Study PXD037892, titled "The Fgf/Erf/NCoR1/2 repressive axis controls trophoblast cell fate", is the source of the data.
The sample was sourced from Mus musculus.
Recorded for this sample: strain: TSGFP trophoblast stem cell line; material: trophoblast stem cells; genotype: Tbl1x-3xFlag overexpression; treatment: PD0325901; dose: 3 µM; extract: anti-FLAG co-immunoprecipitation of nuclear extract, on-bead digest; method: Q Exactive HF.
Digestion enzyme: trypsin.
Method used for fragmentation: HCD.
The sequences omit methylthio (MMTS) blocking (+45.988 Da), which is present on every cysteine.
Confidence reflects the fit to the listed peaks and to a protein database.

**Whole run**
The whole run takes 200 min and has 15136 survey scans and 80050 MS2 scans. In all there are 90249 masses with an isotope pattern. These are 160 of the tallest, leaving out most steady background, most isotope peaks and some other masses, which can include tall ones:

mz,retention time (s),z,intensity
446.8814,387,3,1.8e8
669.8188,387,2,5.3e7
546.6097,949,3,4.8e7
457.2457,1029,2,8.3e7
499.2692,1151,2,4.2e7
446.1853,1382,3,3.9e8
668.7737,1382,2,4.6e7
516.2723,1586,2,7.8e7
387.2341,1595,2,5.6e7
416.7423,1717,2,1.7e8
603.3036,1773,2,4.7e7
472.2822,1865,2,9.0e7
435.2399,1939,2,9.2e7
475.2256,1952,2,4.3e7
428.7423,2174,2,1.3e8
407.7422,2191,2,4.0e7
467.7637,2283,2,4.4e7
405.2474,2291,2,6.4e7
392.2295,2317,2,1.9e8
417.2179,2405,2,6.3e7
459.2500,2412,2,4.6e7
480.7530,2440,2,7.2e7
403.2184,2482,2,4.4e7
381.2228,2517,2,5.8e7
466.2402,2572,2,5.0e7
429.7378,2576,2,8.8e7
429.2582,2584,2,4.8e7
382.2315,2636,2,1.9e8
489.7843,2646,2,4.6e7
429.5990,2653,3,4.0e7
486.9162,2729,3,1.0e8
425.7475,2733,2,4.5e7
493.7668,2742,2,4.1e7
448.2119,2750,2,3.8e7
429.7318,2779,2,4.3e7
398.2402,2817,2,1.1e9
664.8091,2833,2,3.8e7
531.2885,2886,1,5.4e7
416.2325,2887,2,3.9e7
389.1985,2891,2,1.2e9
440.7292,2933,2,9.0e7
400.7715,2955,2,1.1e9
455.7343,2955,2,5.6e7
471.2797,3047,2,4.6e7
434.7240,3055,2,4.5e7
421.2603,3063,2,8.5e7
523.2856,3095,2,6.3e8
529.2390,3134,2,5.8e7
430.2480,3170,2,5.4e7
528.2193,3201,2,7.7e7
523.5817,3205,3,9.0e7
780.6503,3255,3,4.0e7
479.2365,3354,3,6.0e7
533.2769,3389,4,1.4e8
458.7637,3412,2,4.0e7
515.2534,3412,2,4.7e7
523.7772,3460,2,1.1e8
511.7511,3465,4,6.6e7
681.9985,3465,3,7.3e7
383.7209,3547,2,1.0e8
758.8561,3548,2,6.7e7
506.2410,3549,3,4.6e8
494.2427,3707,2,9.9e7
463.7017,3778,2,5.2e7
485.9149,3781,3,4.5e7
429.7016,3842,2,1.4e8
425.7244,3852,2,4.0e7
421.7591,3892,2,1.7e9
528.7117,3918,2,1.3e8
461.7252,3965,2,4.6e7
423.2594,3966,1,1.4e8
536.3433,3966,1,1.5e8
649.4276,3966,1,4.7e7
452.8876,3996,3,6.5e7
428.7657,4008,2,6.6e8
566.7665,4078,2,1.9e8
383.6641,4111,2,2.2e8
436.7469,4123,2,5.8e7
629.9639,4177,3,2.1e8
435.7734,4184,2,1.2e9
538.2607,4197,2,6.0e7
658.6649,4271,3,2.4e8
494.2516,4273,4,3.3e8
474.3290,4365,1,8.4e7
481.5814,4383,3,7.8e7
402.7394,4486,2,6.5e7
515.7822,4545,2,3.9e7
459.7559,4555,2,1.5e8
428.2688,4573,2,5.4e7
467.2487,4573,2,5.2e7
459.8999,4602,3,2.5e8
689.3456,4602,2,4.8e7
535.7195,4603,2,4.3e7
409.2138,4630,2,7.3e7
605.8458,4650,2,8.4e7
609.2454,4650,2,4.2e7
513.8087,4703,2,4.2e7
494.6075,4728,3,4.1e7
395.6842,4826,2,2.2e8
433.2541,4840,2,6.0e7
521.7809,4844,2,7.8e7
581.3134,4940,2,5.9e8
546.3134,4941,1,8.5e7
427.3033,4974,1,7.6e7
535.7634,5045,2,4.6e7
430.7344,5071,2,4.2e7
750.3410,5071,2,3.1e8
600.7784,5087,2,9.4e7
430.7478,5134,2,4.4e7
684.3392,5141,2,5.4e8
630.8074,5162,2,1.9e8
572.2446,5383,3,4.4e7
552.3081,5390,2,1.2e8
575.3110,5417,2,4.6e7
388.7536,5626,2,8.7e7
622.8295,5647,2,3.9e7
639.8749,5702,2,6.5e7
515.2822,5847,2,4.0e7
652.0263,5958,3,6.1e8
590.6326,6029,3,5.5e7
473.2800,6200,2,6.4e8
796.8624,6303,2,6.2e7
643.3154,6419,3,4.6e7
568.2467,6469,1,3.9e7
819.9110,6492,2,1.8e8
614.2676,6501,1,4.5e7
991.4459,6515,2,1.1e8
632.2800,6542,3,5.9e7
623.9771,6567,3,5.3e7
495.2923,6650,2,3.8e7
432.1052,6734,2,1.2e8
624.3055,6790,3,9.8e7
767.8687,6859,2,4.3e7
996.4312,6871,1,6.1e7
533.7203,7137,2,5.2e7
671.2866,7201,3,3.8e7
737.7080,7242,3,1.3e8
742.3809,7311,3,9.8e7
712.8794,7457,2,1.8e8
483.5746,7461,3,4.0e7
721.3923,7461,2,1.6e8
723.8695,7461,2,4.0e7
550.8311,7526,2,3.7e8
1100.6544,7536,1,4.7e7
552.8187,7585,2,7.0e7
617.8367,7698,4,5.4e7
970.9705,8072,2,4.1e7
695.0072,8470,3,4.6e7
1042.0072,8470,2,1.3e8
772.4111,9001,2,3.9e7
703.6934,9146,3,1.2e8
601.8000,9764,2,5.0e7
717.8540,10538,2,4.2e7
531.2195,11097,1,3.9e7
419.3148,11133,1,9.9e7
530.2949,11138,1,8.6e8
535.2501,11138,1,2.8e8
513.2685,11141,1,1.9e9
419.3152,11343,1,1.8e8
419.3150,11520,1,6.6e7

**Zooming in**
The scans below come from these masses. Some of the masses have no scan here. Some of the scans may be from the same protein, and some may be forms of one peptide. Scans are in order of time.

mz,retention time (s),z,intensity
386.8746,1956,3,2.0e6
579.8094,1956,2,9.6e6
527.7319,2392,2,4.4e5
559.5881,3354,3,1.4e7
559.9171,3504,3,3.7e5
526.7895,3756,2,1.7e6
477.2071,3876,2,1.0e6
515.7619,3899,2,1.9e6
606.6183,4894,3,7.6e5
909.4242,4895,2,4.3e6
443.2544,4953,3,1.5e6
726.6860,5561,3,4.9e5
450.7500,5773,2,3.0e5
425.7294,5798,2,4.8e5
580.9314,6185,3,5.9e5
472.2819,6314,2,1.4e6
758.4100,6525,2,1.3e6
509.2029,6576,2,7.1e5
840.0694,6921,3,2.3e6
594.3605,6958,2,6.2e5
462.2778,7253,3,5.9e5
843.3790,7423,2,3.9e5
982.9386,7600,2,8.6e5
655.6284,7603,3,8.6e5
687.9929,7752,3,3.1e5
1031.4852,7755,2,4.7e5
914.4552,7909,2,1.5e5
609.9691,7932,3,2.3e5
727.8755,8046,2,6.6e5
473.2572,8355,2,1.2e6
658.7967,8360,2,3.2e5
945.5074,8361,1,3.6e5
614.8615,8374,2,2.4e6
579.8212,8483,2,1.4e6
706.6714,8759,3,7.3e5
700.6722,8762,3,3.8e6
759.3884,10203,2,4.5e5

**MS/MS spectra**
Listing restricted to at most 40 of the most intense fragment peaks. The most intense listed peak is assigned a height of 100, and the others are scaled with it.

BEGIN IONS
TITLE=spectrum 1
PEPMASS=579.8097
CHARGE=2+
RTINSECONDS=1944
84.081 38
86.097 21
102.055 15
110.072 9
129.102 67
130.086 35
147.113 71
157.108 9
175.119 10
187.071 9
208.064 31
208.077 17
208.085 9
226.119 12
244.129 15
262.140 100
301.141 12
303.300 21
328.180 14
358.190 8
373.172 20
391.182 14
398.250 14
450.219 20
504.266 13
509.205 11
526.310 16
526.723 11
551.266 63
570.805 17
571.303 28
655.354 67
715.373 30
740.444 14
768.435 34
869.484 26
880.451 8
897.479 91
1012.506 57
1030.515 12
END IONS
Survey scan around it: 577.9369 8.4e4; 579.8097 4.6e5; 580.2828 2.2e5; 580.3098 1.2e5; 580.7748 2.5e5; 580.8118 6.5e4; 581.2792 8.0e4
Peptide: RLQQELEDK - very high, 99%
Protein: Unconventional myosin-XVIIIa (Myo18a, Q9JMH9)
Peak annotations:
mz,ion
84.081,imm. K-NH3
86.097,imm. L/I
102.055,imm. E
129.102,y1-H2O
130.086,y1-NH3
147.113,y1
244.129,y2-H2O
262.140,y2
328.180,b5^2
373.172,y3-H2O
391.182,y3
398.250,b3
504.266,y4
526.310,b4
570.805,parent-H2O^2
655.354,b5
740.444,a6
768.435,b6
869.484,a7
880.451,b7-NH3
897.479,b7
1012.506,b8

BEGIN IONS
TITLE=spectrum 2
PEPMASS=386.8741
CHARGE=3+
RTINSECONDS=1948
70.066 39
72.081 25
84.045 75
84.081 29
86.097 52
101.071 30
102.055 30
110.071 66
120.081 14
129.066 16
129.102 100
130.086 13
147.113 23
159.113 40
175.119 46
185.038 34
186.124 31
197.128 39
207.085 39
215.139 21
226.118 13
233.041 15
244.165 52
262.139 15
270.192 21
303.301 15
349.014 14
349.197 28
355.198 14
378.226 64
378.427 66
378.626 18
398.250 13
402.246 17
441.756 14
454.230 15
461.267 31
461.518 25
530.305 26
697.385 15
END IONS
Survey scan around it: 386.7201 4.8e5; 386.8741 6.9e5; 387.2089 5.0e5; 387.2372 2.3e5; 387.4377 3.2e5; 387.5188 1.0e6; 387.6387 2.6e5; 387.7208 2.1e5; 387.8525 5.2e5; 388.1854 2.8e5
The same neutral mass as scan 1, in a different charge state and at about the same time. The peaks in common include scan 1's b3, y1 and y2.
Peptide: RLQQELEDK - high, 90%
Protein: Unconventional myosin-XVIIIa (Myo18a, Q9JMH9)
Peak annotations:
mz,ion
84.045,imm. E-H2O
84.081,imm. K-NH3
86.097,imm. L/I
101.071,imm. Q
102.055,imm. E
129.102,y1-H2O
130.086,y1-NH3
147.113,y1
262.139,y2
270.192,b2
398.250,b3

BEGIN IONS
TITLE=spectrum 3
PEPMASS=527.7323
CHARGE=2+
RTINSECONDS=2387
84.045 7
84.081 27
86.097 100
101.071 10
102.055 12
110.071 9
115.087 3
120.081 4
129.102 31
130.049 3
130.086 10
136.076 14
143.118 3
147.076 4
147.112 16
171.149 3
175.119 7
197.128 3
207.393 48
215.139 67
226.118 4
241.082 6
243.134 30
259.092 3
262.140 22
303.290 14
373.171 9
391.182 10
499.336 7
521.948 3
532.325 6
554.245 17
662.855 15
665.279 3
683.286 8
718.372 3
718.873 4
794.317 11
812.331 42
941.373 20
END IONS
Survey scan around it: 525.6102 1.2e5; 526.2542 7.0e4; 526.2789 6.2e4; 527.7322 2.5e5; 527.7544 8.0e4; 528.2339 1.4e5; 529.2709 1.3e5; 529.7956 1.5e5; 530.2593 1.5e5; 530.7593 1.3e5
Peptide: LEEEYEDK - very high, 99%
Protein: Unconventional myosin-XVIIIa (Myo18a, Q9JMH9)
Peak annotations:
mz,ion
84.045,imm. E-H2O
84.081,imm. K-NH3
86.097,imm. L/I
102.055,imm. E
129.102,y1-H2O
130.086,y1-NH3
136.076,imm. Y
147.112,y1
215.139,a2
241.082,internal EE-H2O
243.134,b2
259.092,internal EE
262.140,y2
373.171,y3-H2O
391.182,y3
554.245,y4
665.279,y5-H2O
683.286,y5
794.317,y6-H2O
812.331,y6
941.373,y7

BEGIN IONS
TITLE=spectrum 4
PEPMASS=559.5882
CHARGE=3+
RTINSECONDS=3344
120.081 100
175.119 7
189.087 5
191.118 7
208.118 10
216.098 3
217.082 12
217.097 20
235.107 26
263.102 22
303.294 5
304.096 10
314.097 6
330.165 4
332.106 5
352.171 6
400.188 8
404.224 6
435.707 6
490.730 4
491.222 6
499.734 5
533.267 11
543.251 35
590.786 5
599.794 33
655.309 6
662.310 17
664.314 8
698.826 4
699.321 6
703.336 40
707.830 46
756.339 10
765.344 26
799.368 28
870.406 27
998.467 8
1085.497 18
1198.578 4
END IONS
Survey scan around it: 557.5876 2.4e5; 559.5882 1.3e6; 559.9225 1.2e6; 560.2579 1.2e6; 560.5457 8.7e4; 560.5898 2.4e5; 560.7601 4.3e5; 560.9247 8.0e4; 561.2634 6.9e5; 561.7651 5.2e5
Peptide: FDSELSQAHEETQR - very high, 99%
Protein: Unconventional myosin-XVIIIa (Myo18a, Q9JMH9)
Peak annotations:
mz,ion
120.081,imm. F
175.119,y1
189.087,internal SE-CO
216.098,internal SQ
217.082,internal SE
235.107,a2
263.102,b2
314.097,internal DSE-H2O
330.165,internal SEL
332.106,internal DSE
400.188,y6^2
404.224,y3
435.707,y7^2
490.730,y8-H2O^2
491.222,y8-NH3^2
499.734,y8^2
533.267,y4
543.251,y9^2
590.786,y10-H2O^2
599.794,y10^2
655.309,y11-H2O^2
662.310,y5
664.314,y11^2
698.826,y12-H2O^2
699.321,y12-NH3^2
707.830,y12^2
756.339,y13-H2O^2
765.344,y13^2
799.368,y6
870.406,y7
998.467,y8
1085.497,y9
1198.578,y10

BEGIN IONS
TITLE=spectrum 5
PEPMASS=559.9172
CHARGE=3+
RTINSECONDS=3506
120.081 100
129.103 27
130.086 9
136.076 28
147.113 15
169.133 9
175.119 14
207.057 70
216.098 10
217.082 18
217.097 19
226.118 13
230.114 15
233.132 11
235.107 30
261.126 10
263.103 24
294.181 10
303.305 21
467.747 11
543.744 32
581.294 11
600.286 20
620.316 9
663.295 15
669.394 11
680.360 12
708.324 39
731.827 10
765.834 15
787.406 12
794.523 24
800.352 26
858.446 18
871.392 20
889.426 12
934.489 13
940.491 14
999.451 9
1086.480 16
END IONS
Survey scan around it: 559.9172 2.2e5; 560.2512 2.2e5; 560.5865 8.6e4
Against scan 4, the neutral mass is about 0.99 Da heavier. The peaks in common include scan 4's b2 and y1. Shifted by that mass: scan 4's y5 to 663.295, y6 to 800.352, y7 to 871.392, y8 to 999.451, y9 to 1086.480.
Peptide: FDSELSQAHEETQ[Deamidated]R - high, 95%
Protein: Unconventional myosin-XVIIIa (Myo18a, Q9JMH9)
Peak annotations:
mz,ion
120.081,imm. F
175.119,y1
216.098,internal SQ
217.082,internal SE
235.107,a2
263.103,b2
543.744,y9^2
600.286,y10^2
663.295,y5
708.324,y12^2
765.834,y13^2
800.352,y6
871.392,y7
999.451,y8
1086.480,y9

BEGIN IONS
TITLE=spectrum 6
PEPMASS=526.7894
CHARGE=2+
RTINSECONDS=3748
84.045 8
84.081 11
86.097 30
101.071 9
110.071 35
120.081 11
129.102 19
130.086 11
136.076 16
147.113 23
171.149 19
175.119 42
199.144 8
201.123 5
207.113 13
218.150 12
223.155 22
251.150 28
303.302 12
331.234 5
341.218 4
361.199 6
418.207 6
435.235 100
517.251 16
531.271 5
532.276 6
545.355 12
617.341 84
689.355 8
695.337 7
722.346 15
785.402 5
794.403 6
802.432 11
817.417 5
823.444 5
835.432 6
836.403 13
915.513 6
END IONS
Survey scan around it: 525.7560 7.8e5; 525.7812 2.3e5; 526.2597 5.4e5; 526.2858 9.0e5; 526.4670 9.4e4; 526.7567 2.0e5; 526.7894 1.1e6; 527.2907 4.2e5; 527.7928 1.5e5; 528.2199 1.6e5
Peptide: HLQIDDIAK - very high, 99%
Protein: Unconventional myosin-XVIIIa (Myo18a, Q9JMH9)
Peak annotations:
mz,ion
84.045,imm. Q-NH3
84.081,imm. K-NH3
86.097,imm. L/I
101.071,imm. Q
110.071,imm. H
129.102,y1-H2O
130.086,y1-NH3
147.113,y1
201.123,y2-NH3
218.150,y2
223.155,a2
251.150,b2
331.234,y3
361.199,b3-H2O
722.346,b6
785.402,y7-NH3
802.432,y7
817.417,b7-H2O
835.432,b7
915.513,y8

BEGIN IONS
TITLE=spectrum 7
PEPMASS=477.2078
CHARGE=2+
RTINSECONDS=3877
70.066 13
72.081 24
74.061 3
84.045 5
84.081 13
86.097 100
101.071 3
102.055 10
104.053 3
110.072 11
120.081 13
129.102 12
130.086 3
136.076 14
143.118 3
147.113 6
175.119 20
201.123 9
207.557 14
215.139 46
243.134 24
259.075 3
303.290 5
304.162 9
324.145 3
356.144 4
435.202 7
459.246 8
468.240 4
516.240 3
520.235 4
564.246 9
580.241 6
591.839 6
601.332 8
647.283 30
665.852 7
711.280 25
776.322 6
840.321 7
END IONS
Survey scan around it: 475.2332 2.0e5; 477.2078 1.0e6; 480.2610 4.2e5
Peptide: LEM[Oxidation]EMER - very high, 98%
Protein: Unconventional myosin-XVIIIa (Myo18a, Q9JMH9)
Peak annotations:
mz,ion
84.045,imm. E-H2O
86.097,imm. L/I
102.055,imm. E
104.053,imm. M
175.119,y1
215.139,a2
243.134,b2
304.162,y2
324.145,y5-CH4SO^2
356.144,y5^2
435.202,y3
564.246,y4
647.283,y5-CH4SO
711.280,y5
776.322,y6-CH4SO
840.321,y6

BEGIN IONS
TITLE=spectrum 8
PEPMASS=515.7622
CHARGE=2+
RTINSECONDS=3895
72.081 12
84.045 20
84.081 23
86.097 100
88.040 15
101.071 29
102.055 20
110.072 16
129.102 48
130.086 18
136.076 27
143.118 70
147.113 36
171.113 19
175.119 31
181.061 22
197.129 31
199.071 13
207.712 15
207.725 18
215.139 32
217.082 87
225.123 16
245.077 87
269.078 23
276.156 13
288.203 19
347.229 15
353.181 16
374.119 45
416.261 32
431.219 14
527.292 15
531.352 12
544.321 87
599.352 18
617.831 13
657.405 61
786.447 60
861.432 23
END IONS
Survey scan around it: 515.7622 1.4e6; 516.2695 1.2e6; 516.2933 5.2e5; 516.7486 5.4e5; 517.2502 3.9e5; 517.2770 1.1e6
Peptide: DEEIQQLR - very high, 99%
Protein: Unconventional myosin-XVIIIa (Myo18a, Q9JMH9)
Peak annotations:
mz,ion
84.045,imm. E-H2O
86.097,imm. L/I
88.040,a1
101.071,imm. Q
102.055,imm. E
175.119,y1
217.082,a2
245.077,b2
288.203,y2
374.119,b3
416.261,y3
527.292,y4-NH3
544.321,y4
657.405,y5
786.447,y6

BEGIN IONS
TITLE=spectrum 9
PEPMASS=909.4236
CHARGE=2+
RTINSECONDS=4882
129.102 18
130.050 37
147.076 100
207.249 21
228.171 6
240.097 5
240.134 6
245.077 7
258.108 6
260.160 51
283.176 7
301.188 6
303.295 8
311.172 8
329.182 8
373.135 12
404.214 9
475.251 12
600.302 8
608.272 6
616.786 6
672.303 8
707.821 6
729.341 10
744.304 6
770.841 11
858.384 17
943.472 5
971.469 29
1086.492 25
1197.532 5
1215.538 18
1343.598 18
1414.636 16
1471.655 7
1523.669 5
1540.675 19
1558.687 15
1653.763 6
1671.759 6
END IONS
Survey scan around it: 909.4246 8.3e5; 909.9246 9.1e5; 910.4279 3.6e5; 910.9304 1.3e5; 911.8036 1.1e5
Peptide: VKDQEEELDEQAGSIQ - very high, 98%
Protein: Unconventional myosin-XVIIIa (Myo18a, Q9JMH9)
Peak annotations:
mz,ion
130.050,y1-NH3
147.076,y1
228.171,b2
240.097,internal QE-H2O
245.077,internal DE
258.108,internal QE
260.160,y2
329.182,y3-H2O
373.135,internal DQE
404.214,y4
475.251,y5
600.302,b5
608.272,b10^2
672.303,b11^2
707.821,b12^2
729.341,b6
770.841,b14-H2O^2
858.384,b7
943.472,a8
971.469,b8
1086.492,b9
1197.532,b10-H2O
1215.538,b10
1343.598,b11
1414.636,b12
1471.655,b13
1540.675,b14-H2O
1558.687,b14
1653.763,b15-H2O
1671.759,b15

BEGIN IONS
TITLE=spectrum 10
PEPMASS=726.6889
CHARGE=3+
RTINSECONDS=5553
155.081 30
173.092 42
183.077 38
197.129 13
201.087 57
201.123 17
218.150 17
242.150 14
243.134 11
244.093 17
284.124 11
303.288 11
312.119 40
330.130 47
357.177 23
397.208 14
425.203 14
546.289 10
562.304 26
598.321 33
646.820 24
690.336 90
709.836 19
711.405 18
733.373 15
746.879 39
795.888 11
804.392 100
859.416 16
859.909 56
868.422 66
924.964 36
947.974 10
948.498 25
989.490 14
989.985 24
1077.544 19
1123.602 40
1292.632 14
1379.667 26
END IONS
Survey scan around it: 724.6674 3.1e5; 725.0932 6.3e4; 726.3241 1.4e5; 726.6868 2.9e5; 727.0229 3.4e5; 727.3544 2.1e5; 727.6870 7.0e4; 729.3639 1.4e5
Peptide: EAELQDISSQESKDEASLAK - very high, 99%
Protein: Unconventional myosin-XVIIIa (Myo18a, Q9JMH9)
Peak annotations:
mz,ion
173.092,a2
183.077,b2-H2O
201.087,b2
201.123,y2-NH3
218.150,y2
242.150,internal LQ
243.134,internal EL
244.093,internal QD
312.119,b3-H2O
330.130,b3
357.177,internal LQD
425.203,b4-H2O
646.820,y12^2
690.336,y13^2
733.373,y7
746.879,y14^2
804.392,y15^2
859.416,y16-H2O^2
859.909,y16-NH3^2
868.422,y16^2
924.964,y17^2
948.498,y9
989.490,y18^2
989.985,y18^2 M+1
1077.544,y10
1292.632,y12
1379.667,y13

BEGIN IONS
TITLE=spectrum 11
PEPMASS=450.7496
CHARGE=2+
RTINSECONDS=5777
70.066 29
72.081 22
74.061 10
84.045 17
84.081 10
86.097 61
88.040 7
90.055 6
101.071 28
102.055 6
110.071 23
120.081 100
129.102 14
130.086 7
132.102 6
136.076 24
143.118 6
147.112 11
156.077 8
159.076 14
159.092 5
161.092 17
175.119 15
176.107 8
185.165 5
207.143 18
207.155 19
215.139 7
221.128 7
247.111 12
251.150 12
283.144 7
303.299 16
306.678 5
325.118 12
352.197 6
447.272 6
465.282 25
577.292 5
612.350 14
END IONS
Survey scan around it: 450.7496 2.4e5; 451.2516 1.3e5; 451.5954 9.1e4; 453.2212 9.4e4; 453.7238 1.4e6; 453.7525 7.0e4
Peptide: HLTLFQAA - very high, 99%
Protein: Unconventional myosin-XVIIIa (Myo18a, Q9JMH9)
Peak annotations:
mz,ion
74.061,imm. T
84.045,imm. Q-NH3
86.097,imm. L/I
90.055,y1
101.071,imm. Q
110.071,imm. H
120.081,imm. F
161.092,y2
215.139,internal LT
251.150,b2
306.678,b5^2
352.197,b3
447.272,b4-H2O
465.282,b4
612.350,b5

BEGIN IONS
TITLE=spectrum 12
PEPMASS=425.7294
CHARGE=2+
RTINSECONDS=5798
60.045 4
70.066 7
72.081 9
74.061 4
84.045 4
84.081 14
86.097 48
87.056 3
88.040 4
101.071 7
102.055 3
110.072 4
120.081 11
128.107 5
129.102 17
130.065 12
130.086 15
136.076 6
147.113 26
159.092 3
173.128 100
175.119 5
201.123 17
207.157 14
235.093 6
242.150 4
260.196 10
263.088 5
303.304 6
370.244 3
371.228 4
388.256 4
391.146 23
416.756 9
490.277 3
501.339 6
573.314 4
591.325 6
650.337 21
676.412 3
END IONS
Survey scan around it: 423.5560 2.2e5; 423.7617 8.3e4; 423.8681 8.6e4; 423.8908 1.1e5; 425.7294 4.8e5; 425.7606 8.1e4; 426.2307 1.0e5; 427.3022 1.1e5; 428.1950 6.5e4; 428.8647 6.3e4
Peptide: SLCIQIK - very high, 99%
Protein: Unconventional myosin-XVIIIa (Myo18a, Q9JMH9)
Peak annotations:
mz,ion
60.045,a1
84.045,imm. Q-NH3
84.081,imm. K-NH3
86.097,imm. L/I
101.071,imm. Q
129.102,y1-H2O
130.086,y1-NH3
147.113,y1
173.128,a2
201.123,b2
235.093,internal LC-CO
242.150,internal IQ
260.196,y2
263.088,internal LC
370.244,y3-H2O
371.228,y3-NH3
388.256,y3
391.146,internal CIQ
501.339,y4
650.337,y5

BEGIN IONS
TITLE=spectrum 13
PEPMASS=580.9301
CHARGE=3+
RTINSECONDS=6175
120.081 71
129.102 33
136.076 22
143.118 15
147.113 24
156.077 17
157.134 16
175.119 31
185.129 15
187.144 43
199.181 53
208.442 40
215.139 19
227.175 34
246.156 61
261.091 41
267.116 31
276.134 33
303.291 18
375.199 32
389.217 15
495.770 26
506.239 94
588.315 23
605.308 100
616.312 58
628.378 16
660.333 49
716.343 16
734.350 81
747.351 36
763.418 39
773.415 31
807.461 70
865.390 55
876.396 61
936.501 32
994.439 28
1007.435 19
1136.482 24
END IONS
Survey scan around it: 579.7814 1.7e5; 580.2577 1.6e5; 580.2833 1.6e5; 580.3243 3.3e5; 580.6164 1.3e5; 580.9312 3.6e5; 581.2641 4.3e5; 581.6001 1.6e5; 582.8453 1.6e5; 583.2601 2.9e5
Peptide: KQMEVMEMEVMEAR - very high, 99%
Protein: Unconventional myosin-XVIIIa (Myo18a, Q9JMH9)
Peak annotations:
mz,ion
120.081,b2-H2O^2
175.119,y1
246.156,y2
261.091,internal ME
375.199,y3
506.239,y4
588.315,a5
605.308,y5
616.312,b5
716.343,y6-H2O
734.350,y6
747.351,b6
865.390,y7
876.396,b7
994.439,y8
1007.435,b8
1136.482,b9

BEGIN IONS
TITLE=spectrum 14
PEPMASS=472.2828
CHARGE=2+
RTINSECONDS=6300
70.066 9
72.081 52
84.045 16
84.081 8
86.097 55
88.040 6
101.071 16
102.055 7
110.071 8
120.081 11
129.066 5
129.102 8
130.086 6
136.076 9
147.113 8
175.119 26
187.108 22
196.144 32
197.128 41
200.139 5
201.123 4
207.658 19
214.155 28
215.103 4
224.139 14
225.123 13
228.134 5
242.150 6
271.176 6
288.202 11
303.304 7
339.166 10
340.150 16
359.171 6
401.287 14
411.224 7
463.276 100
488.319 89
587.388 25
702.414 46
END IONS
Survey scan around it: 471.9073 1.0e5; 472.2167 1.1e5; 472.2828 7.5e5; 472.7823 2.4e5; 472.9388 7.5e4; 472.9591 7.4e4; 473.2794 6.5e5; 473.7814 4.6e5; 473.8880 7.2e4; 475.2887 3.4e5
Peptide: QLDVSLLR - very high, 99%
Protein: Unconventional myosin-XVIIIa (Myo18a, Q9JMH9)
Peak annotations:
mz,ion
72.081,imm. V
84.045,imm. Q-NH3
86.097,imm. L/I
88.040,imm. D
101.071,a1
175.119,y1
187.108,internal VS
201.123,internal SL
214.155,a2
215.103,internal DV
224.139,b2-H2O
225.123,b2-NH3
242.150,b2
271.176,y2-NH3
288.202,y2
339.166,b3-H2O
340.150,b3-NH3
401.287,y3
463.276,parent-H2O^2
488.319,y4
587.388,y5
702.414,y6

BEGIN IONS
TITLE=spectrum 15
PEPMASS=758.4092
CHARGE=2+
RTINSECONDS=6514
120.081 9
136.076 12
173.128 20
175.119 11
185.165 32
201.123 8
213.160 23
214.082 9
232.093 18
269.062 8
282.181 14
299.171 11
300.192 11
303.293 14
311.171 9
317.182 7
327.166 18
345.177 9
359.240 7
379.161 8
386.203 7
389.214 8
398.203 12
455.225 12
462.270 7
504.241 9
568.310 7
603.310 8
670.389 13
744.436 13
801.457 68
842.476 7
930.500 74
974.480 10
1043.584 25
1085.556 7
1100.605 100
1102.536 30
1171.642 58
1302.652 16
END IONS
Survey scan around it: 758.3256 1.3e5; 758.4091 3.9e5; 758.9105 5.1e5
Peptide: SGSIAGLEGGSQLALR - very high, 99%
Protein: Unconventional myosin-XVIIIa (Myo18a, Q9JMH9)
Peak annotations:
mz,ion
173.128,internal SI-CO
175.119,y1
201.123,internal SI
214.082,b3-H2O
232.093,b3
317.182,a4
327.166,b4-H2O
345.177,b4
359.240,y3
386.203,internal GSQL
398.203,b5-H2O
455.225,b6-H2O
568.310,b7-H2O
670.389,y6-NH3
744.436,y7
801.457,y8
930.500,y9
1043.584,y10
1100.605,y11
1171.642,y12

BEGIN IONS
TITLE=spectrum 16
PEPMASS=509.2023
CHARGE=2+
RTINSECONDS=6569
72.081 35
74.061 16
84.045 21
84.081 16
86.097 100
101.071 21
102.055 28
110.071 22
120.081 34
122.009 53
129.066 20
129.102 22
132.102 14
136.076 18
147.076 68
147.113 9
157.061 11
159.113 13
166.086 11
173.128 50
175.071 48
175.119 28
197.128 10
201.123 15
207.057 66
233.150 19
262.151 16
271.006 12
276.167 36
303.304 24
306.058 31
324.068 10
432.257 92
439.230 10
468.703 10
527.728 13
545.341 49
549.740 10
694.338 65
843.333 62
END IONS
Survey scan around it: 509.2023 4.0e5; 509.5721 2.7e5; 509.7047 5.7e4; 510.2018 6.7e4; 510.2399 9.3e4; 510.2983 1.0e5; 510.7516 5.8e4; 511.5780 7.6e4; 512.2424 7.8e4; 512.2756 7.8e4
Peptide: SSCCLGLSR - very high, 99%
Protein: Unconventional myosin-XVIIIa (Myo18a, Q9JMH9)
Peak annotations:
mz,ion
86.097,imm. L/I
147.076,a2
157.061,b2-H2O
173.128,internal LS-CO
175.071,b2
175.119,y1
201.123,internal LS
262.151,y2
306.058,b3-H2O
324.068,b3
432.257,y4
545.341,y5
694.338,y6
843.333,y7

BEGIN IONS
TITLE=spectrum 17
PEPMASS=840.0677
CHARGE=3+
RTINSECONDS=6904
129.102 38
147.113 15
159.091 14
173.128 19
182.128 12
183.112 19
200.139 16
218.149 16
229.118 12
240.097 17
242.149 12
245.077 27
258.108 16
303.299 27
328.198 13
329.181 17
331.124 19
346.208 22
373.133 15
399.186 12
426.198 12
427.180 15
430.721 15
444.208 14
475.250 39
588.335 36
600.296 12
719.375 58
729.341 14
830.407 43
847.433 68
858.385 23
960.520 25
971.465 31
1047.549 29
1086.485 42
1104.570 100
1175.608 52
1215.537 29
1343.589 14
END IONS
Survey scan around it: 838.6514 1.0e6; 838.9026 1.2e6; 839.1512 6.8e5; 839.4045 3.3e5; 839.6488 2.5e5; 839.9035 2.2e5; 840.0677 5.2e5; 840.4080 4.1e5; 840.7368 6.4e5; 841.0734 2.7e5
Against scan 9, the neutral mass is about 700.35 Da heavier. The peaks in common include that scan's b5, b6, b7, b8, b9, b10 and b11. Moved by the same mass: that scan's y1 to 847.433 (y7 here), y2 to 960.520 (y8 here), y4 to 1104.570 (y10 here), y5 to 1175.608 (y11 here).
Peptide: VKDQEEELDEQAGSIQMLEQAK - very high, 99%
Protein: Unconventional myosin-XVIIIa (Myo18a, Q9JMH9)
Peak annotations:
mz,ion
129.102,y1-H2O
147.113,y1
200.139,y2-H2O
218.149,y2
229.118,internal LD
240.097,internal QE-H2O
242.149,internal IQ
245.077,internal DE
258.108,internal QE
328.198,y3-H2O
329.181,y3-NH3
346.208,y3
373.133,internal DQE
475.250,y4
588.335,y5
600.296,b5
719.375,y6
729.341,b6
830.407,y7-NH3
847.433,y7
858.385,b7
960.520,y8
971.465,b8
1047.549,y9
1086.485,b9
1104.570,y10
1175.608,y11
1215.537,b10
1343.589,b11

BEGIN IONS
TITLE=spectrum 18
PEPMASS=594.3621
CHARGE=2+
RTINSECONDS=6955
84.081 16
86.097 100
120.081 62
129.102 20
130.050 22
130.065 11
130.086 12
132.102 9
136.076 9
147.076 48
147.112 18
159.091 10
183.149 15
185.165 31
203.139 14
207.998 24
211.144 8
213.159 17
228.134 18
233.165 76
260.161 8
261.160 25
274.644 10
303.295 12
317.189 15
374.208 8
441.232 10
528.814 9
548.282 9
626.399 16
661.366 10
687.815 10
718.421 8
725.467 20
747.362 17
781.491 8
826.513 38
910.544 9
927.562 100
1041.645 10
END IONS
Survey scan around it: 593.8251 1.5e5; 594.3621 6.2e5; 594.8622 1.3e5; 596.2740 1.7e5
Peptide: LFTTVRPLIQ - very high, 99%
Protein: Unconventional myosin-XVIIIa (Myo18a, Q9JMH9)
Peak annotations:
mz,ion
86.097,imm. L/I
120.081,imm. F
130.050,y1-NH3
147.076,y1
183.149,internal PL-CO
211.144,internal PL
233.165,a2
260.161,y2
261.160,b2
528.814,y9-H2O^2
626.399,y5
718.421,b6
725.467,y6
826.513,y7
910.544,b8-H2O
927.562,y8
1041.645,b9

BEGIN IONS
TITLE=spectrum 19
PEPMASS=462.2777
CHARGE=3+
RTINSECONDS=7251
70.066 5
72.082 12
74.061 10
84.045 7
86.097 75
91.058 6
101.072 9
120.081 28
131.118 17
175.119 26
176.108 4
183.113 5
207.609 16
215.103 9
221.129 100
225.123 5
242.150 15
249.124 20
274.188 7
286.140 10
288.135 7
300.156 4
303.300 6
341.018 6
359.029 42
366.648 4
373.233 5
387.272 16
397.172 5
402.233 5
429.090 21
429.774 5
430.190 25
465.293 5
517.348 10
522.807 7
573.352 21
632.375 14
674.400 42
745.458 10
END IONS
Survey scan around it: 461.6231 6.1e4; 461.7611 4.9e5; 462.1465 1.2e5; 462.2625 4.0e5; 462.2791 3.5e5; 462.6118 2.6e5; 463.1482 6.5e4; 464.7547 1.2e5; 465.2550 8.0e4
Peptide: LQVDALIDTIKR - very high, 99%
Protein: Unconventional myosin-XVIIIa (Myo18a, Q9JMH9)
Peak annotations:
mz,ion
72.082,imm. V
74.061,imm. T
84.045,imm. Q-NH3
86.097,imm. L/I
101.072,imm. Q
175.119,y1
225.123,b2-NH3
242.150,b2
286.140,internal VDA
300.156,internal DAL
373.233,y6^2
429.774,y7^2
465.293,y8^2
517.348,y4
522.807,y9^2
632.375,y5
745.458,y6

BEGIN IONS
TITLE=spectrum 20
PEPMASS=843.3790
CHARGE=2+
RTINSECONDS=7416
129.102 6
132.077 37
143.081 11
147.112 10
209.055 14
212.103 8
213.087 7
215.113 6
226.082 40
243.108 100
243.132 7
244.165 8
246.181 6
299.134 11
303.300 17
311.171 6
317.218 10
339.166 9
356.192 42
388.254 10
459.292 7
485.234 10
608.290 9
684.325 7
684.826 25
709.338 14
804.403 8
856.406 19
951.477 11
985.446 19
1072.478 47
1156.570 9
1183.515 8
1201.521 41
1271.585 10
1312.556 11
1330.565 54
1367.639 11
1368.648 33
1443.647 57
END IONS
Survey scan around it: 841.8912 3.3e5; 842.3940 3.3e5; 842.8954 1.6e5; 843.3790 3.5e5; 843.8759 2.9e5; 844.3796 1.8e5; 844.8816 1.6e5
Peptide: NQLEESEFTCAAAVK - very high, 99%
Protein: Unconventional myosin-XVIIIa (Myo18a, Q9JMH9)
Peak annotations:
mz,ion
129.102,y1-H2O
143.081,internal AA
147.112,y1
215.113,a2
226.082,b2-NH3
243.108,b2
243.132,internal LE
246.181,y2
317.218,y3
339.166,b3-NH3
356.192,b3
388.254,y4
459.292,y5
485.234,b4
608.290,y6
709.338,y7
856.406,y8
985.446,y9
1072.478,y10
1183.515,y11-H2O
1201.521,y11
1312.556,y12-H2O
1330.565,y12
1443.647,y13

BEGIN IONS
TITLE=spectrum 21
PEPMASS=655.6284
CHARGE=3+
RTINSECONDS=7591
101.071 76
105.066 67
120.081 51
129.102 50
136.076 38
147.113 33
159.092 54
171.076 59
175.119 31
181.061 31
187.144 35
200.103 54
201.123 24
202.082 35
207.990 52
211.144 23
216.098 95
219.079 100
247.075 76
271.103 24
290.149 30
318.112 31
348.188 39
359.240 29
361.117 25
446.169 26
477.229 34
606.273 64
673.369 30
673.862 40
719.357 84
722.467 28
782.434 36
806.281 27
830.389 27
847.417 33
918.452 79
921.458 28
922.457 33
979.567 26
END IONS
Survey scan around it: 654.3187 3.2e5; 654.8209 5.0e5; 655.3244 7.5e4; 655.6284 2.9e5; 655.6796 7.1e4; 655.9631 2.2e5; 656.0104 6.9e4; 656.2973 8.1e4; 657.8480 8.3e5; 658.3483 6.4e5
Peptide: DMAQMNDLQAQIEESNK - very high, 99%
Protein: Unconventional myosin-XVIIIa (Myo18a, Q9JMH9)
Peak annotations:
mz,ion
101.071,imm. Q
129.102,y1-H2O
147.113,y1
219.079,a2
247.075,b2
318.112,b3
348.188,y3
361.117,internal MND
446.169,b4
477.229,y4
606.273,y5
719.357,y6
806.281,b7
830.389,y7-NH3
847.417,y7
918.452,y8

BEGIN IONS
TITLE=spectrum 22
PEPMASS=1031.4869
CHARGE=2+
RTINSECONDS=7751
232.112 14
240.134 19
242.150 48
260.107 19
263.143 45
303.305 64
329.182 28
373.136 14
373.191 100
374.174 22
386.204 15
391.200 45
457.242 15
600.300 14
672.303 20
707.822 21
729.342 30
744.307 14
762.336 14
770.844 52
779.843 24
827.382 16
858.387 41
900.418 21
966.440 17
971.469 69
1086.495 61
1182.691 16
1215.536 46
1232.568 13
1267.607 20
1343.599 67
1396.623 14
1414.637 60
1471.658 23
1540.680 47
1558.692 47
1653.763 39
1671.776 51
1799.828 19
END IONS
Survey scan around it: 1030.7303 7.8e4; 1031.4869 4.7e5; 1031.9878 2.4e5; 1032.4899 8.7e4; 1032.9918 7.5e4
Against scan 9, the neutral mass is about 244.13 Da heavier. Shared peaks include that scan's b10, b11, b11^2, b12, b12^2, b13, b14 and b15. Shifted by that mass: scan 9's y1 to 391.200 (y3 here).
Peptide: VKDQEEELDEQAGSIQML - very high, 99%
Protein: Unconventional myosin-XVIIIa (Myo18a, Q9JMH9)
Peak annotations:
mz,ion
232.112,internal QM-CO
242.150,internal IQ
260.107,internal QM
263.143,y2
329.182,internal SIQ
373.136,internal DQE
373.191,y3-H2O
374.174,y3-NH3
386.204,internal GSIQ
391.200,y3
600.300,b5
672.303,b11^2
707.822,b12^2
729.342,b6
770.844,b14-H2O^2
779.843,b14^2
827.382,b15-H2O^2
858.387,b7
900.418,b16^2
971.469,b8
1086.495,b9
1215.536,b10
1343.599,b11
1396.623,b12-H2O
1414.637,b12
1471.658,b13
1540.680,b14-H2O
1558.692,b14
1653.763,b15-H2O
1671.776,b15
1799.828,b16

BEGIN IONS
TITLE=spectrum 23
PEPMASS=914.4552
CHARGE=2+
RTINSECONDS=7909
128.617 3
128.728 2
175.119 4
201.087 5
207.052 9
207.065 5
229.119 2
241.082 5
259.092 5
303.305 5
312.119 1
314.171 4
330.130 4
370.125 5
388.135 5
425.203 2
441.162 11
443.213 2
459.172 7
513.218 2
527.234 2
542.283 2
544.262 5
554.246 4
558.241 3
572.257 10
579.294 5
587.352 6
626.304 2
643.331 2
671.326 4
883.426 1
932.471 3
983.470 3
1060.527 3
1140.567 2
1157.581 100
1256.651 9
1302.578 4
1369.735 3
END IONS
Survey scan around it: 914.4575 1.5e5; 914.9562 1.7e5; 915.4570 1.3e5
Peptide: EEEALVPGATEDALLDR - very high, 99%
Protein: Unconventional myosin-XVIIIa (Myo18a, Q9JMH9)
Peak annotations:
mz,ion
175.119,y1
201.087,internal EA
229.119,internal LD
241.082,b2-H2O
259.092,b2
312.119,internal EEA-H2O
314.171,internal EAL
330.130,internal EEA
370.125,b3-H2O
388.135,b3
441.162,b4-H2O
443.213,internal EEAL
459.172,b4
544.262,a5
554.246,b5-H2O
572.257,b5
579.294,y11^2
587.352,y5
643.331,a6
671.326,b6
932.471,y8
1060.527,y10
1157.581,y11
1256.651,y12
1369.735,y13

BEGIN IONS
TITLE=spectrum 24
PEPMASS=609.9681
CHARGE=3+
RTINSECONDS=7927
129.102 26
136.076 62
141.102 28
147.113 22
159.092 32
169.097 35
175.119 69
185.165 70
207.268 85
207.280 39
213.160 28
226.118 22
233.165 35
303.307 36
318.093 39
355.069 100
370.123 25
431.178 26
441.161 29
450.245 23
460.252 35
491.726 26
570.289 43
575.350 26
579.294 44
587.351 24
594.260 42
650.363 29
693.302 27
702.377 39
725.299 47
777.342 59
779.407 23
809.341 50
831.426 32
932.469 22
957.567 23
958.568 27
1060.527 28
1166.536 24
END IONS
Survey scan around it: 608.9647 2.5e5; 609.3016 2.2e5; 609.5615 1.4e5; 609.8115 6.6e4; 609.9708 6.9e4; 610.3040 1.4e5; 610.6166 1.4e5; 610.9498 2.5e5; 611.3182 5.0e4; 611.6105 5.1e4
Same neutral mass as scan 23, at another charge and at about the same time. Recurring here: that scan's y1, y5, y8, y10 and y11^2.
Peptide: EEEALVPGATEDALLDR - high, 90%
Protein: Unconventional myosin-XVIIIa (Myo18a, Q9JMH9)
Peak annotations:
mz,ion
175.119,y1
226.118,internal PGA
370.123,b3-H2O
441.161,b4-H2O
570.289,y11-H2O^2
579.294,y11^2
587.351,y5
702.377,y6
831.426,y7
932.469,y8
1060.527,y10

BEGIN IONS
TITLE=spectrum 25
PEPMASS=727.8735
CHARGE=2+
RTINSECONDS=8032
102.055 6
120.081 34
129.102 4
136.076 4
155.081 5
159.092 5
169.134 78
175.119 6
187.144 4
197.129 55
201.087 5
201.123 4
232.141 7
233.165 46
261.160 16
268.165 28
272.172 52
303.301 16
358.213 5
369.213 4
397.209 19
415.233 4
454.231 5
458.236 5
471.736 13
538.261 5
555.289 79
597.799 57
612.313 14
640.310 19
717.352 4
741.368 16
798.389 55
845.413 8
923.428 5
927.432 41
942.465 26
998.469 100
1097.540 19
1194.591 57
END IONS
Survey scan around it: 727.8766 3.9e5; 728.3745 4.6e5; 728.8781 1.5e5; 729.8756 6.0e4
Peptide: FLPVAEGWPGEPR - very high, 99%
Protein: Unconventional myosin-XVIIIa (Myo18a, Q9JMH9)
Peak annotations:
mz,ion
102.055,imm. E
120.081,imm. F
155.081,internal PG
159.092,imm. W
169.134,internal PV-CO
175.119,y1
197.129,internal PV
201.087,internal AE
233.165,a2
261.160,b2
268.165,internal PVA
272.172,y2
358.213,b3
397.209,internal PVAE
454.231,internal PVAEG
458.236,y4
538.261,y5-NH3
555.289,y5
597.799,y11^2
640.310,internal PVAEGW
741.368,y6
798.389,y7
927.432,y8
998.469,y9
1097.540,y10
1194.591,y11

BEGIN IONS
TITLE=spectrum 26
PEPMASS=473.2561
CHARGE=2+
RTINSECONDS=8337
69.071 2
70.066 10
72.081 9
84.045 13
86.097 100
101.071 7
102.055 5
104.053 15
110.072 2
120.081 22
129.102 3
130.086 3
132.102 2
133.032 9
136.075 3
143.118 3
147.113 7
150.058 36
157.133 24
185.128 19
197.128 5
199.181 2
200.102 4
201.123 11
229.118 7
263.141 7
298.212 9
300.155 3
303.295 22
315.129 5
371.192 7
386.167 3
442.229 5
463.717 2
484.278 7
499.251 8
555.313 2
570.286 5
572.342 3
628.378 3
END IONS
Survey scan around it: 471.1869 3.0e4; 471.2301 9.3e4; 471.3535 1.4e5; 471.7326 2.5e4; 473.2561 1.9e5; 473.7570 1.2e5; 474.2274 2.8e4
Peptide: ALLADAQIM - very high, 99%
Protein: Unconventional myosin-XVIIIa (Myo18a, Q9JMH9)
Peak annotations:
mz,ion
84.045,imm. Q-NH3
86.097,imm. L/I
101.071,imm. Q
104.053,imm. M
150.058,y1
157.133,a2
185.128,b2
200.102,internal AQ
263.141,y2
298.212,b3
300.155,internal LAD
315.129,internal DAQ
371.192,internal LADA
386.167,internal ADAQ
484.278,b5
555.313,b6

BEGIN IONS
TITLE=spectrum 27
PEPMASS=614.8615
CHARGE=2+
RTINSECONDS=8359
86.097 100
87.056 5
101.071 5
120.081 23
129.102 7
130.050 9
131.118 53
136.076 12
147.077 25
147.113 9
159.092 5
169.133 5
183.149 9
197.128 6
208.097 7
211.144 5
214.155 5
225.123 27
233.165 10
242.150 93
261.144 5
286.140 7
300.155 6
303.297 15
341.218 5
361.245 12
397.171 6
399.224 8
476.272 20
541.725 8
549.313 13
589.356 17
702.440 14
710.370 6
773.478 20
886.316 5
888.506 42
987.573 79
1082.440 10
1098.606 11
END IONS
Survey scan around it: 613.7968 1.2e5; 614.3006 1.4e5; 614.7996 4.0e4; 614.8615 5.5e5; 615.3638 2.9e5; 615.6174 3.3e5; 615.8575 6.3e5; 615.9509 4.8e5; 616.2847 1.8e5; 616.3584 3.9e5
Against scan 19, the neutral mass is about 156.10 Da lighter. The peaks in common include that scan's b2. Shifted by that mass: scan 19's y4 to 361.245 (y3 here), y5 to 476.272 (y4 here), y6 to 589.356 (y5 here).
Peptide: LQVDALIDTIK - very high, 99%
Protein: Unconventional myosin-XVIIIa (Myo18a, Q9JMH9)
Peak annotations:
mz,ion
86.097,imm. L/I
101.071,imm. Q
129.102,y1-H2O
147.113,y1
214.155,a2
225.123,b2-NH3
242.150,b2
286.140,internal VDA
300.155,internal DAL
341.218,b3
361.245,y3
399.224,internal VDAL
476.272,y4
549.313,y10-H2O^2
589.356,y5
702.440,y6
773.478,y7
888.506,y8
987.573,y9
1098.606,y10-NH3

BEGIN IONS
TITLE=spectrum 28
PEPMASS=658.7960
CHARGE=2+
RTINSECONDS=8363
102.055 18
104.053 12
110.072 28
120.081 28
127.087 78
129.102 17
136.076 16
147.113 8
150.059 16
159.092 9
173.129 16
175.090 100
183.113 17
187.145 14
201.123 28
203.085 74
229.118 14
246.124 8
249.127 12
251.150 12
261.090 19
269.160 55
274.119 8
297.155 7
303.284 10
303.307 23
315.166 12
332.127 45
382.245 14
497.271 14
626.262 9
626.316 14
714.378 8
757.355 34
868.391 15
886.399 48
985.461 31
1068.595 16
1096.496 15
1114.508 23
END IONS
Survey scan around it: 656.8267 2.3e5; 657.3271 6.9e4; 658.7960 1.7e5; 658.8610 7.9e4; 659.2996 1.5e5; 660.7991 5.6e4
Peptide: AMEVEMEDLHL - very high, 99%
Protein: Unconventional myosin-XVIIIa (Myo18a, Q9JMH9)
Peak annotations:
mz,ion
102.055,imm. E
104.053,imm. M
110.072,imm. H
175.090,a2
201.123,internal EV-CO
203.085,b2
229.118,internal EV
251.150,y2-H2O
261.090,internal ME
269.160,y2
332.127,b3
382.245,y3
497.271,y4
626.316,y5
757.355,y6
868.391,y7-H2O
886.399,y7
985.461,y8
1096.496,y9-H2O
1114.508,y9

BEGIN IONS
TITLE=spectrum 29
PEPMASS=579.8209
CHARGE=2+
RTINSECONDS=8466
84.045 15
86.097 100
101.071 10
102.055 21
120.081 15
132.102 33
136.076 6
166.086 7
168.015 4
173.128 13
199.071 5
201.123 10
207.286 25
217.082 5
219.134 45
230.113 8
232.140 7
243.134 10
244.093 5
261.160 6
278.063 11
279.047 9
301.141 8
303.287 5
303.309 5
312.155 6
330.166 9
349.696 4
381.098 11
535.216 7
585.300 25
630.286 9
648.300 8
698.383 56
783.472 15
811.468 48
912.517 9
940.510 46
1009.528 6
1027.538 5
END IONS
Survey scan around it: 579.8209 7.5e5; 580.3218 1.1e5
Peptide: RAVEELLESL - very high, 99%
Protein: Unconventional myosin-XVIIIa (Myo18a, Q9JMH9)
Peak annotations:
mz,ion
84.045,imm. E-H2O
86.097,imm. L/I
102.055,imm. E
132.102,y1
199.071,internal ES-H2O
201.123,y2-H2O
217.082,internal ES
219.134,y2
243.134,internal EL
330.166,y3-H2O
349.696,b6^2
585.300,b5
698.383,b6
783.472,a7
811.468,b7
912.517,a8
940.510,b8
1009.528,b9-H2O
1027.538,b9

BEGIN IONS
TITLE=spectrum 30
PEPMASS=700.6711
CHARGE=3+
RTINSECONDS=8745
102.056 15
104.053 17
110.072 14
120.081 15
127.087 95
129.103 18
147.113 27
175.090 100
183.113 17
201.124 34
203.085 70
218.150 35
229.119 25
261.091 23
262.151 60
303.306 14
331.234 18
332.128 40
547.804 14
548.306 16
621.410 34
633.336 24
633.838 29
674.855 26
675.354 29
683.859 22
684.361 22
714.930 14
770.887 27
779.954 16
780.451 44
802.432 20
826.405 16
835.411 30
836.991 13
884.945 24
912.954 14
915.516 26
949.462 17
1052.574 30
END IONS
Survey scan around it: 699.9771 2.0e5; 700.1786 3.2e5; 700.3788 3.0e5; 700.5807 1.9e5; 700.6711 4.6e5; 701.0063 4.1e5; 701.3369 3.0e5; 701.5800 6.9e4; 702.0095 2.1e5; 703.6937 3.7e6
Relative to scan 28, the neutral mass is about 783.41 Da heavier. The peaks in common include scan 28's b2 and b3. Moved by the same mass: scan 28's y2 to 1052.574 (y9 here).
Peptide: AMEVEMEDLHLQIDDIAK - very high, 99%
Protein: Unconventional myosin-XVIIIa (Myo18a, Q9JMH9)
Peak annotations:
mz,ion
102.056,imm. E
104.053,imm. M
110.072,imm. H
129.103,y1-H2O
147.113,y1
175.090,a2
201.124,y2-NH3
203.085,b2
218.150,y2
229.119,internal EV
261.091,internal ME
331.234,y3
332.128,b3
770.887,y13^2
802.432,y7
826.405,y14-H2O^2
835.411,y14^2
884.945,y15^2
915.516,y8
949.462,y16^2
1052.574,y9

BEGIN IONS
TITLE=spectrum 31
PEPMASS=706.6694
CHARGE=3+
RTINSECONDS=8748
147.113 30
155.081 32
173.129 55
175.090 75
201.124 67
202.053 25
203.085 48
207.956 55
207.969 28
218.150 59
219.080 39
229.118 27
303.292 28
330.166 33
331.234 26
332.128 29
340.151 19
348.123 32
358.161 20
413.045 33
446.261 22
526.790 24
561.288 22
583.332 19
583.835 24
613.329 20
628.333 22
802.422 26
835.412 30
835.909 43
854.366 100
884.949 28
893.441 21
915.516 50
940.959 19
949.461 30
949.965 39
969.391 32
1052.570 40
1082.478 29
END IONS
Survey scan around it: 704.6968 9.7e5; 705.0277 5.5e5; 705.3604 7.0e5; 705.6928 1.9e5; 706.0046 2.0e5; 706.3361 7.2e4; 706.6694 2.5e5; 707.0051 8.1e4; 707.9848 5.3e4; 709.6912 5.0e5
Peptide: AM[Oxidation]EVEMEDLHLQIDDIAK isolated at M+2 - very high, 99%
Protein: Unconventional myosin-XVIIIa (Myo18a, Q9JMH9)
Peak annotations:
mz,ion
147.113,y1
155.081,b2-CH4SO
201.124,y2-NH3
218.150,y2
219.080,b2
229.118,internal EV
331.234,y3
340.151,internal EVE-H2O
348.123,b3
358.161,internal EVE
446.261,y4
526.790,y9^2
561.288,y5
583.332,y10^2
583.835,y10^2 M+1
835.412,y14^2
835.909,y14^2 M+1
884.949,y15^2
915.516,y8
940.959,y16-NH3^2
949.461,y16^2
949.965,y16^2 M+1
1052.570,y9

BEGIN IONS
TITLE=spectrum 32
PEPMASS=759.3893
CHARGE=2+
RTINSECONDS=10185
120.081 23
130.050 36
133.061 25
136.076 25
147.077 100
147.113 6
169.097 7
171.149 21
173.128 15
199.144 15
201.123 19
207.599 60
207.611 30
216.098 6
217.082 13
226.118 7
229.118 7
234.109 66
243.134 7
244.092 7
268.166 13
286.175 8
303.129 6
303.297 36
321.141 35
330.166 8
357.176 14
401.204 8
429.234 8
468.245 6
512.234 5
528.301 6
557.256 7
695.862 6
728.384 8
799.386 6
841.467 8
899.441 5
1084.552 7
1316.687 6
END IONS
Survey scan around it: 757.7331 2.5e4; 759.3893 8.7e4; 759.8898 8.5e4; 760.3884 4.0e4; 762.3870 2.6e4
Peptide: VVSLEAELQDISSQ - very high, 99%
Protein: Unconventional myosin-XVIIIa (Myo18a, Q9JMH9)
Peak annotations:
mz,ion
130.050,y1-NH3
147.077,y1
171.149,a2
173.128,internal SL-CO
199.144,b2
201.123,internal SL
216.098,y2-H2O
217.082,y2-NH3
229.118,internal DI
234.109,y2
243.134,internal LE
244.092,internal QD
268.166,b3-H2O
286.175,b3
303.129,y3-H2O
321.141,y3
330.166,internal SLE
357.176,internal LQD
401.204,internal SLEA
429.234,internal VSLE
528.301,b5
728.384,b7
841.467,b8
1084.552,b10

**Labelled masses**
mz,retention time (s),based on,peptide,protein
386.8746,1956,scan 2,RLQQELEDK,Myo18a
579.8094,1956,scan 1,RLQQELEDK,Myo18a
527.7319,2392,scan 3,LEEEYEDK,Myo18a
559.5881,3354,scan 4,FDSELSQAHEETQR,Myo18a
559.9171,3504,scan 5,FDSELSQAHEETQ[Deamidated]R,Myo18a
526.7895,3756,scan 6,HLQIDDIAK,Myo18a
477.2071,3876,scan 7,LEM[Oxidation]EMER,Myo18a
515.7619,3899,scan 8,DEEIQQLR,Myo18a
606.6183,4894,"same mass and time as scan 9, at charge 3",VKDQEEELDEQAGSIQ,Myo18a
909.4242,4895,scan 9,VKDQEEELDEQAGSIQ,Myo18a
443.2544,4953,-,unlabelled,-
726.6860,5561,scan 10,EAELQDISSQESKDEASLAK,Myo18a
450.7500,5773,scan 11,HLTLFQAA,Myo18a
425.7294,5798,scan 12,SLCIQIK,Myo18a
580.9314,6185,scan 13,KQMEVMEMEVMEAR,Myo18a
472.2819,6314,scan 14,QLDVSLLR,Myo18a
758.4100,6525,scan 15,SGSIAGLEGGSQLALR,Myo18a
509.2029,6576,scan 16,SSCCLGLSR,Myo18a
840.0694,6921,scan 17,VKDQEEELDEQAGSIQMLEQAK,Myo18a
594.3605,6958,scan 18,LFTTVRPLIQ,Myo18a
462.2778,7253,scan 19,LQVDALIDTIKR,Myo18a
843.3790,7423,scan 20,NQLEESEFTCAAAVK,Myo18a
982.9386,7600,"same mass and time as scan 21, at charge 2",DMAQMNDLQAQIEESNK,Myo18a
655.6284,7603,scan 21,DMAQMNDLQAQIEESNK,Myo18a
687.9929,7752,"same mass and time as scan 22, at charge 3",VKDQEEELDEQAGSIQML,Myo18a
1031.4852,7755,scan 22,VKDQEEELDEQAGSIQML,Myo18a
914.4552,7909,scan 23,EEEALVPGATEDALLDR,Myo18a
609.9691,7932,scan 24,EEEALVPGATEDALLDR,Myo18a
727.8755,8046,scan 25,FLPVAEGWPGEPR,Myo18a
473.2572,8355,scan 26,ALLADAQIM,Myo18a
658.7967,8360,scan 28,AMEVEMEDLHL,Myo18a
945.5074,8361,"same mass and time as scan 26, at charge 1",ALLADAQIM,Myo18a
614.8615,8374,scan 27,LQVDALIDTIK,Myo18a
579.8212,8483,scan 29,RAVEELLESL,Myo18a
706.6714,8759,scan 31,AM[Oxidation]EVEMEDLHLQIDDIAK isolated at M+2,Myo18a
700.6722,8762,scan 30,AMEVEMEDLHLQIDDIAK,Myo18a
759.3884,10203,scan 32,VVSLEAELQDISSQ,Myo18a

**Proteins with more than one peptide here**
- Scans 1, 2, 3, 4, 5, 6, 7, 8, 9, 10, 11, 12, 13, 14, 15, 16, 17, 18, 19, 20, 21, 22, 23, 24, 25, 26, 27, 28, 29, 30, 31 and 32: 28 peptides of Unconventional myosin-XVIIIa (Myo18a, Q9JMH9). These scans cover residues 880-896, 981-996, 1016-1034, 1043-1055, 1082-1089, 1143-1152, 1157-1165, 1187-1194, 1235-1244, 1256-1263, 1334-1347, 1384-1392, 1459-1472, 1512-1535, 1547-1568, 1571-1577, 1611-1618, 1659-1667, 1686-1700, 1704-1721 and 1768-1784 of its 2050 residues.